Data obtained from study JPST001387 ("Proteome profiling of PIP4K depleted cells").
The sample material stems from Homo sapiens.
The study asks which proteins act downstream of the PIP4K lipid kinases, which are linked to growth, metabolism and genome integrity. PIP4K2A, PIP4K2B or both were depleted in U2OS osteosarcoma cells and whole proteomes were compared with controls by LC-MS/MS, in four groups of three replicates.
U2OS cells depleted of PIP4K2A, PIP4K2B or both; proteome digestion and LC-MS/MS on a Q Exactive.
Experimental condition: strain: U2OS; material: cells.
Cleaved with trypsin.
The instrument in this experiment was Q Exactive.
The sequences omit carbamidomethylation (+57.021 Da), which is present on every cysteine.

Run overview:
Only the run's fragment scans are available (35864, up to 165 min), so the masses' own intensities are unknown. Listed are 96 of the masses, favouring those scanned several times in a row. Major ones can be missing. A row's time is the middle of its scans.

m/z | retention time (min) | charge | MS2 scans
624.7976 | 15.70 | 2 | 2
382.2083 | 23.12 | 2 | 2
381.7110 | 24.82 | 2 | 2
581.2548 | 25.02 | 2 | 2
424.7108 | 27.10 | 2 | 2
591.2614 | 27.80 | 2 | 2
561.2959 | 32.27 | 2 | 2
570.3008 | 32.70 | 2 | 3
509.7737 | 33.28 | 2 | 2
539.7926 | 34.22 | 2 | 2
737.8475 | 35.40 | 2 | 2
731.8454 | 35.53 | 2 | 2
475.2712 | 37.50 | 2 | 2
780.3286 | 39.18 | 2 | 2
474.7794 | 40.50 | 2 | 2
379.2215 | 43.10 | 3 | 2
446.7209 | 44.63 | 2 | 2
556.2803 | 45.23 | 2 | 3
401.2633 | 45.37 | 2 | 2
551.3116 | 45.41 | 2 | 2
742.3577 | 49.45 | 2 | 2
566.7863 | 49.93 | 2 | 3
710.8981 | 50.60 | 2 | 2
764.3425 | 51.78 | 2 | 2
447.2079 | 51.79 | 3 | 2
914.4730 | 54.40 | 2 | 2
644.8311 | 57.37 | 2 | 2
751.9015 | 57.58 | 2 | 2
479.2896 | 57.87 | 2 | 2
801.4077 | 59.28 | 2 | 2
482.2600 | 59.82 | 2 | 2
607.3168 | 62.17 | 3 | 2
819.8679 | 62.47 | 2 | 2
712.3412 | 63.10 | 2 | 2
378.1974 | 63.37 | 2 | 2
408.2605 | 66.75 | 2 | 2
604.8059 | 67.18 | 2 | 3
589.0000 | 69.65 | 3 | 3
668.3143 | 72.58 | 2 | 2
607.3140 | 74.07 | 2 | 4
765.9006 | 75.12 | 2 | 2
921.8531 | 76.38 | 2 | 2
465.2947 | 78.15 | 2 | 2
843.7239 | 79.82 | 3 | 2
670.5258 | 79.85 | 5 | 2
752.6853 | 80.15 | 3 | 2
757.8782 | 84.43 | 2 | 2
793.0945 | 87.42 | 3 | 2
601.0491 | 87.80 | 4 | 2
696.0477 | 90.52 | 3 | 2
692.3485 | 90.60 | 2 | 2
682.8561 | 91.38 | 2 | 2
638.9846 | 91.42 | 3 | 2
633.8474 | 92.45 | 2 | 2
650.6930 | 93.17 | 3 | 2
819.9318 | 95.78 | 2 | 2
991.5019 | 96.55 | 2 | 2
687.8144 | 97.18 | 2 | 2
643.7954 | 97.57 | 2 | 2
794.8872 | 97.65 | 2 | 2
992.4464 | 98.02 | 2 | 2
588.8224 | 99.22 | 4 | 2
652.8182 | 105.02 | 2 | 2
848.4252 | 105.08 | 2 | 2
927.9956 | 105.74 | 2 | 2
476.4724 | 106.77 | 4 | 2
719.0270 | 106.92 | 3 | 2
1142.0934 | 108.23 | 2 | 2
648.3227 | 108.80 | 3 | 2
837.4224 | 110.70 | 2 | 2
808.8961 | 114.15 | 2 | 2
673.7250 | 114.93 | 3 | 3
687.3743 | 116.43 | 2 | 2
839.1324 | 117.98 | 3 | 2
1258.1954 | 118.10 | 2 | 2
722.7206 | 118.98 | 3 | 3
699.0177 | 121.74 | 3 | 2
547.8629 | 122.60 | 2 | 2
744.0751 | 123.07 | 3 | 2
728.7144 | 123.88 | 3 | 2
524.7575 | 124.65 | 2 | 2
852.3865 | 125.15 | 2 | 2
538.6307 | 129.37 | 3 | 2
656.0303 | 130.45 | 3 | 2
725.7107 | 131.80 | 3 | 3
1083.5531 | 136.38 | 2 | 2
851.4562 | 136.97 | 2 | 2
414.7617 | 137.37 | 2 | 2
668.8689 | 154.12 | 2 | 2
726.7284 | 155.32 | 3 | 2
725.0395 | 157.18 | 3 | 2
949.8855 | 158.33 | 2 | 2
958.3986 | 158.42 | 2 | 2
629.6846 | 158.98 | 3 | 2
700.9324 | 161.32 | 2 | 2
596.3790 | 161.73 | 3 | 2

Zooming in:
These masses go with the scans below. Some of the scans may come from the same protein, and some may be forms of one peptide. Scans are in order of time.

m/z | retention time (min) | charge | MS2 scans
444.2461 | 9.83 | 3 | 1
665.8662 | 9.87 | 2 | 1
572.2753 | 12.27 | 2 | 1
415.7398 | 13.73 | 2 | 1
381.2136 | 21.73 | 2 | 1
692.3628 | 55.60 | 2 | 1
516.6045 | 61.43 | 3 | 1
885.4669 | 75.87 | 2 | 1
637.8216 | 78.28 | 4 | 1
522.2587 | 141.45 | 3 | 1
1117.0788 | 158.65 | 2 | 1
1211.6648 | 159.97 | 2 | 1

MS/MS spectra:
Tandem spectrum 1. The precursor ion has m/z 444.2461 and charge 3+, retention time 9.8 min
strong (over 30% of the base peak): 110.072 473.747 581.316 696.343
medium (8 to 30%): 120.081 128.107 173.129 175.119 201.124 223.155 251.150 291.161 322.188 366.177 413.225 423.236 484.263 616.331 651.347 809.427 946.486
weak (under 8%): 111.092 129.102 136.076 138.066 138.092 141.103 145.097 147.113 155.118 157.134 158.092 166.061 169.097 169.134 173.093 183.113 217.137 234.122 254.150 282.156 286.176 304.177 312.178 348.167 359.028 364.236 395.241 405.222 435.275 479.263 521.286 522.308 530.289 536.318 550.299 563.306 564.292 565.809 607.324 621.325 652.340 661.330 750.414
Potential peptides:
  VTAIHIDPATHR (prob. 99%)
From: Fatty acid synthase (FASN, P49327)
Peak annotations: [(581.316, "y5"), (110.072, "imm H"), (473.747, "y8(2+)"), (696.343, "y6"), (173.129, "a2"), (809.427, "y7"), (251.150, "int(IH)"), (175.119, "y1"), (616.331, "y11(2+)"), (223.155, "int(IH-CO)"), (322.188, "int(AIH)"), (366.177, "int(HID)"), (423.236, "int(TAIH)"), (946.486, "y8"), (413.225, "y3"), (201.124, "b2"), (291.161, "y5(2+)"), (484.263, "y4"), (173.093, "int(TA)"), (530.289, "y9(2+)"), (565.809, "y10(2+)"), (183.113, "b2-H2O"), (564.292, "y5-NH3"), (563.306, "y5-H2O"), (312.178, "y2"), (254.150, "b3-H2O"), (750.414, "b7"), (145.097, "int(TA-CO)"), (479.263, "int(IHID)"), (234.122, "y4-NH3(2+)"), (405.222, "y7(2+)"), (282.156, "y5-H2O(2+)"), (607.324, "y11-H2O(2+)"), (521.286, "y9-H2O(2+)"), (522.308, "b5"), (435.275, "int(AIHI)"), (169.097, "int(PA)"), (364.236, "int(IHI)"), (286.176, "int(TAI)"), (141.103, "int(PA-CO)"), (158.092, "y1-NH3")]

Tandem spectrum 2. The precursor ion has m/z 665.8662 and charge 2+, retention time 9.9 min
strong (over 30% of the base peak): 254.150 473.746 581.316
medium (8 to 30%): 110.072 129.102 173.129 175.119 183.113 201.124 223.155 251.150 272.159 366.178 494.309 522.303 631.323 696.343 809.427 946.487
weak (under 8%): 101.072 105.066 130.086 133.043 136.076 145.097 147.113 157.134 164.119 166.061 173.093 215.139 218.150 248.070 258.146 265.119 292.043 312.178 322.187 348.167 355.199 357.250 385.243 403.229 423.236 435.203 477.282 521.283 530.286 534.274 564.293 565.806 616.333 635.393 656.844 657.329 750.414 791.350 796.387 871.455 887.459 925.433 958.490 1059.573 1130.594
The same neutral mass as scan 1, in a different charge state and at about the same time. The peaks in common include that scan's y5, y6, y7, y8, y8(2+), y9(2+), y10(2+) and y11(2+).
Potential peptides:
  VTAIHIDPATHR (prob. 99%)
From: Fatty acid synthase (FASN, P49327)
Peak annotations: [(581.316, "y5"), (254.150, "b3-H2O"), (473.746, "y8(2+)"), (110.072, "imm H"), (946.487, "y8"), (809.427, "y7"), (696.343, "y6"), (251.150, "int(IH)"), (175.119, "y1"), (522.303, "b5"), (173.129, "a2"), (183.113, "b2-H2O"), (223.155, "int(IH-CO)"), (272.159, "b3"), (201.124, "b2"), (366.178, "int(HID)"), (494.309, "a5"), (750.414, "b7"), (616.333, "y11(2+)"), (530.286, "y9(2+)"), (357.250, "a4"), (564.293, "y5-NH3"), (565.806, "y10(2+)"), (635.393, "b6"), (322.187, "int(AIH)"), (1059.573, "y9"), (173.093, "int(TA)"), (385.243, "b4"), (312.178, "y2"), (145.097, "int(TA-CO)"), (423.236, "int(TAIH)"), (521.283, "y9-H2O(2+)")]

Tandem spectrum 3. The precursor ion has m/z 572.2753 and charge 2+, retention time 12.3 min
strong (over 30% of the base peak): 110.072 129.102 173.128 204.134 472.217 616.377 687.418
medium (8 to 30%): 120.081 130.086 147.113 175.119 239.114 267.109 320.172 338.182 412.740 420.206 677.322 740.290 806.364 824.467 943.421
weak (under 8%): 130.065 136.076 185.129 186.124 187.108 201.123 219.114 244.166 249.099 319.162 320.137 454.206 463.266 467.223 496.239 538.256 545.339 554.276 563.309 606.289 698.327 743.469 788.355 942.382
Potential peptides: no peptide assigned

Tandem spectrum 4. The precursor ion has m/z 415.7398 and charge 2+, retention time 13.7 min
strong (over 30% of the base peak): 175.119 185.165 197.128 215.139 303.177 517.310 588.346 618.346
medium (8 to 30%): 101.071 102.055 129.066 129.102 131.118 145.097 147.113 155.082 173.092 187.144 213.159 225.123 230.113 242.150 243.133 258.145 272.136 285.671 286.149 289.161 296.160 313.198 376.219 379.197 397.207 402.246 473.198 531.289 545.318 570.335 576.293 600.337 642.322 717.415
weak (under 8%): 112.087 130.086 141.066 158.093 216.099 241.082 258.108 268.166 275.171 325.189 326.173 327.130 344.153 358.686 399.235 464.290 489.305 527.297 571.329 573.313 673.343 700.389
Potential peptides:
  ELATLQR (prob. 95%)
From: Ras GTPase-activating-like protein IQGAP1 (IQGAP1, P46940)
Peak annotations: [(588.346, "y5"), (215.139, "a2"), (517.310, "y4"), (175.119, "y1"), (303.177, "y2"), (225.123, "b2-H2O"), (101.071, "imm Q"), (243.133, "b2"), (145.097, "int(AT-CO)"), (102.055, "a1"), (570.335, "y5-H2O"), (286.149, "y2-NH3"), (173.092, "int(AT)"), (242.150, "int(LQ)"), (155.082, "int(AT-H2O)"), (397.207, "b4-H2O"), (296.160, "b3-H2O"), (285.671, "y5-H2O(2+)"), (399.235, "y3-NH3"), (158.093, "y1-NH3"), (112.087, "imm R-NH3")]

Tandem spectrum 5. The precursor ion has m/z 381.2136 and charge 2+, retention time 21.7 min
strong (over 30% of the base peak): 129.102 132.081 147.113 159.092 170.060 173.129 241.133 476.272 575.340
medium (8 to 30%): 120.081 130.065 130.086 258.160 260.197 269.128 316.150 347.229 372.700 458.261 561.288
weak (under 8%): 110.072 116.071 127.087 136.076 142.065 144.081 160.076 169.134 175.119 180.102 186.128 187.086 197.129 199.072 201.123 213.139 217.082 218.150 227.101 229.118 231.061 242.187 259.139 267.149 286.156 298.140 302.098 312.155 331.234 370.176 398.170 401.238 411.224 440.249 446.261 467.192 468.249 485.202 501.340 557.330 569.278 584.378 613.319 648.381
Potential peptides:
  KGNDSLK (prob. 85%)
  something else (prob. 15%)
From: Gamma-aminobutyric acid receptor subunit rho-1 (GABRR1, P24046)
Peak annotations: [(147.113, "y1"), (129.102, "y1-H2O"), (347.229, "y3"), (372.700, "prec-NH3(2+)"), (130.086, "y1-NH3"), (260.197, "y2"), (485.202, "b5-NH3"), (398.170, "b4-NH3"), (242.187, "y2-H2O")]

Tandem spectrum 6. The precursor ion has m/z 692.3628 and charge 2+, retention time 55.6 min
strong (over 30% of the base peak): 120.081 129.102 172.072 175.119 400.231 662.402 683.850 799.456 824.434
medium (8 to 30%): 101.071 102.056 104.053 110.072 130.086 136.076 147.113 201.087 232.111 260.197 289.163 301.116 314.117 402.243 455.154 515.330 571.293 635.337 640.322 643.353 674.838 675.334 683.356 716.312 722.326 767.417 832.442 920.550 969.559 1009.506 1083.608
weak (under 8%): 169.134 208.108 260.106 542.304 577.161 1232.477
Potential peptides:
  NGENGIHFLLNR (prob. 99%)
From: G-rich sequence factor 1 (GRSF1, Q12849)
Peak annotations: [(799.456, "y6"), (662.402, "y5"), (683.850, "prec-NH3(2+)"), (175.119, "y1"), (172.072, "b2"), (400.231, "y6(2+)"), (120.081, "imm F"), (110.072, "imm H"), (402.243, "y3"), (683.356, "prec-H2O(2+)"), (515.330, "y4"), (969.559, "y8"), (289.163, "y2"), (1083.608, "y9"), (301.116, "b3"), (635.337, "y11(2+)"), (455.154, "b5-NH3"), (102.056, "imm E"), (722.326, "b7"), (542.304, "y9(2+)")]

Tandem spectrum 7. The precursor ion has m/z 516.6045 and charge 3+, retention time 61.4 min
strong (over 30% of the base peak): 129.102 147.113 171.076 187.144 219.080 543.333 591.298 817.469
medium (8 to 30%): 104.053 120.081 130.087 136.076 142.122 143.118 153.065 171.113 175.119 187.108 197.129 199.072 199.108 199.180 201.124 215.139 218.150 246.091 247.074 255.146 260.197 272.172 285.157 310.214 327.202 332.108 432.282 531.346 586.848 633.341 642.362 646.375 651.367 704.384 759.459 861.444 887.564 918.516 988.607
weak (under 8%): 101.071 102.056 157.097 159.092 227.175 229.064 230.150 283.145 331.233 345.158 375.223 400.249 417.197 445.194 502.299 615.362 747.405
Potential peptides:
  DMESPTKLDVTLAK (prob. 99%)
From: Microtubule-associated protein 4 (MAP4, P27816)
Peak annotations: [(219.080, "a2"), (129.102, "y1-H2O"), (147.113, "y1"), (543.333, "y10(2+)"), (586.848, "y11(2+)"), (247.074, "b2"), (218.150, "y2"), (642.362, "y12-H2O(2+)"), (759.459, "y7"), (646.375, "y6"), (130.087, "y1-NH3"), (531.346, "y5"), (104.053, "imm M"), (988.607, "y9"), (327.202, "int(PTK)"), (432.282, "y4"), (887.564, "y8"), (651.367, "y12(2+)"), (201.124, "y2-NH3"), (102.056, "imm E"), (229.064, "b2-H2O"), (331.233, "y3")]

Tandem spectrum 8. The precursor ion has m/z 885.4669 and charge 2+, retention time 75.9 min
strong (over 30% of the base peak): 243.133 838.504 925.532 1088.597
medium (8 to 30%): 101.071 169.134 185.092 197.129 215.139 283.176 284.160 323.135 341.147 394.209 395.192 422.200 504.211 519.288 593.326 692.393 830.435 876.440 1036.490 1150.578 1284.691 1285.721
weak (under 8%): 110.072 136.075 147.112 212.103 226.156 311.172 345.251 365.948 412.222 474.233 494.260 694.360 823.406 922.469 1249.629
Potential peptides:
  LEEGGPVYSPPAEVVVK (prob. 90%)
From: Mitochondrial proton/calcium exchanger protein (LETM1, O95202)
Peak annotations: [(838.504, "y8"), (925.532, "y9"), (1088.597, "y10"), (243.133, "b2"), (169.134, "int(PV-CO)"), (593.326, "int(PPAEVV)"), (215.139, "a2"), (197.129, "int(PV)"), (395.192, "int(PPAE)"), (341.147, "int(EGGP)"), (185.092, "int(SP)"), (311.172, "int(GGPV)"), (212.103, "int(GGP)"), (494.260, "int(PPAEV)"), (345.251, "y3"), (136.075, "imm Y"), (147.112, "y1")]

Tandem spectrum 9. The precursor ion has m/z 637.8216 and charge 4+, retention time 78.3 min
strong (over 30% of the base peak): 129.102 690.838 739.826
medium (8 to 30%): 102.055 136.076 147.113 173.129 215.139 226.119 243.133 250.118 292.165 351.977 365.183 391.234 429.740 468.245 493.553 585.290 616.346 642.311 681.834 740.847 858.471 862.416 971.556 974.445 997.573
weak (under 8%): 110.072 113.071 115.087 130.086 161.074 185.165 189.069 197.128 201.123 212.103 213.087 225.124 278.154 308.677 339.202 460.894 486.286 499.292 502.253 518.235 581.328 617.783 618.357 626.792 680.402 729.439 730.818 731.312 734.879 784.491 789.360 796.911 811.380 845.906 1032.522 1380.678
Potential peptides:
  YKVPQLEIVPNS(ph)AEERLHSMK (prob. 85%)
  something else (prob. 15%)
From: Alpha-S1-casein (CSN1S1, P02662, Bos taurus), a common contaminant
Peak annotations: [(690.838, "y12-H3PO4(2+)"), (739.826, "y12(2+)"), (129.102, "y1-H2O"), (493.553, "y12(3+)"), (136.076, "imm Y"), (858.471, "b7"), (971.556, "b8"), (215.139, "int(LE-CO)"), (642.311, "y11-H3PO4(2+)"), (226.119, "int(PQ)"), (243.133, "int(LE)"), (585.290, "y10-H3PO4(2+)"), (365.183, "y3"), (391.234, "b3"), (616.346, "b5"), (147.113, "y1"), (468.245, "int(PQLE)"), (292.165, "b2"), (102.055, "imm E"), (429.740, "b7(2+)"), (339.202, "int(PQL)"), (789.360, "y13(2+)"), (212.103, "int(PN)"), (581.328, "int(PQLEI)"), (110.072, "imm H"), (197.128, "int(VP)"), (731.312, "y12-NH3(2+)"), (308.677, "b5(2+)"), (845.906, "y14(2+)"), (796.911, "y14-H3PO4(2+)"), (730.818, "y12-H2O(2+)"), (130.086, "y1-NH3"), (278.154, "y2"), (225.124, "int(LE-H2O)"), (486.286, "b8(2+)"), (1380.678, "y12-H3PO4"), (680.402, "int(PQLEIV)")]

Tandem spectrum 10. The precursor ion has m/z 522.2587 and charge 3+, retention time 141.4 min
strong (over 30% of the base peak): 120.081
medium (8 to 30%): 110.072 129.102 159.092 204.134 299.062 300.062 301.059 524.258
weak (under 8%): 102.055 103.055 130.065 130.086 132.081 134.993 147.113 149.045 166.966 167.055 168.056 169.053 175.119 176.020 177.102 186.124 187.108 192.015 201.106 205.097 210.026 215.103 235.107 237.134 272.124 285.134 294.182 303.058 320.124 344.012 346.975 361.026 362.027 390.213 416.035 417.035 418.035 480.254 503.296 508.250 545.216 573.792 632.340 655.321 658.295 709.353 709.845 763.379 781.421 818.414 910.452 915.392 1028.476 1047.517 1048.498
Potential peptides:
  FGDVVHFMELWGK (prob. 99%)
From: Integrator complex subunit 9 (INTS9, Q9NV88)
Peak annotations: [(120.081, "imm F"), (110.072, "imm H"), (159.092, "imm W"), (129.102, "y1-H2O"), (204.134, "y2"), (524.258, "y8(2+)"), (910.452, "y7"), (390.213, "y3"), (272.124, "int(GDV)"), (147.113, "y1"), (763.379, "y6"), (709.353, "y12(2+)"), (1047.517, "y8"), (177.102, "a2"), (205.097, "b2"), (130.086, "y1-NH3"), (655.321, "b6"), (573.792, "y9(2+)"), (187.108, "y2-NH3"), (320.124, "b3"), (186.124, "y2-H2O"), (102.055, "imm E"), (285.134, "int(HF)"), (237.134, "int(VH)"), (632.340, "y5"), (545.216, "int(HFME)"), (503.296, "y4"), (215.103, "int(DV)")]

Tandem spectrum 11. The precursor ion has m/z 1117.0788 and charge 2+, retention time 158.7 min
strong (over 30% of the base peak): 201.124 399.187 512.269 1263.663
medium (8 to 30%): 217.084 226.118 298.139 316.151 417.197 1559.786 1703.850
Potential peptides:
  DTVTISGPQAPVFEFVEQLR (prob. 90%)
From: Fatty acid synthase (FASN, P49327)
Peak annotations: [(399.187, "b4-H2O"), (1263.663, "y10"), (512.269, "b5-H2O"), (201.124, "int(TV)"), (417.197, "b4"), (1703.850, "y15"), (226.118, "int(PQ)"), (316.151, "b3"), (298.139, "b3-H2O"), (217.084, "b2")]

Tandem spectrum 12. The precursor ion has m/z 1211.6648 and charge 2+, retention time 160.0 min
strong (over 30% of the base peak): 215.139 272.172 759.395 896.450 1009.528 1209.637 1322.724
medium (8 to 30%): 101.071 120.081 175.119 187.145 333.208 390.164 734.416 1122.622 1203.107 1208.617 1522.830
Potential peptides:
  TLLEGSGLESIISIIHSSLAEPR (prob. 90%)
From: Fatty acid synthase (FASN, P49327)
Peak annotations: [(272.172, "y2"), (1209.637, "y11"), (215.139, "b2"), (1009.528, "y9"), (1322.724, "y12"), (896.450, "y8"), (759.395, "y7"), (1522.830, "y14"), (1122.622, "y10"), (187.145, "a2"), (175.119, "y1")]

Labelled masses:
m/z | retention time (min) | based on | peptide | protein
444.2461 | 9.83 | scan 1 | VTAIHIDPATHR | FASN
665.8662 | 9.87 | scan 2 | VTAIHIDPATHR | FASN
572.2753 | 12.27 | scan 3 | unknown | -
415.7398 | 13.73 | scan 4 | ELATLQR | IQGAP1
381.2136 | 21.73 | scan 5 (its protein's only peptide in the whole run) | KGNDSLK | GABRR1 (rests on one peptide)
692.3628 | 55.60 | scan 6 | NGENGIHFLLNR | GRSF1
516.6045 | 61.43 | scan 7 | DMESPTKLDVTLAK | MAP4
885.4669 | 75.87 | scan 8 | LEEGGPVYSPPAEVVVK | LETM1
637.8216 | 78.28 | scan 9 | YKVPQLEIVPNS(ph)AEERLHSMK | CSN1S1 of Bos taurus, a contaminant
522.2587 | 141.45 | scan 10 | FGDVVHFMELWGK | INTS9
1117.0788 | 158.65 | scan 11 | DTVTISGPQAPVFEFVEQLR | FASN
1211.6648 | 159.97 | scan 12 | TLLEGSGLESIISIIHSSLAEPR | FASN

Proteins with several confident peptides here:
- Scans 1, 2, 11 and 12: 3 peptides of Fatty acid synthase (FASN, P49327). These scans cover residues 647-666, 1052-1063 and 2483-2505 of its 2511 residues.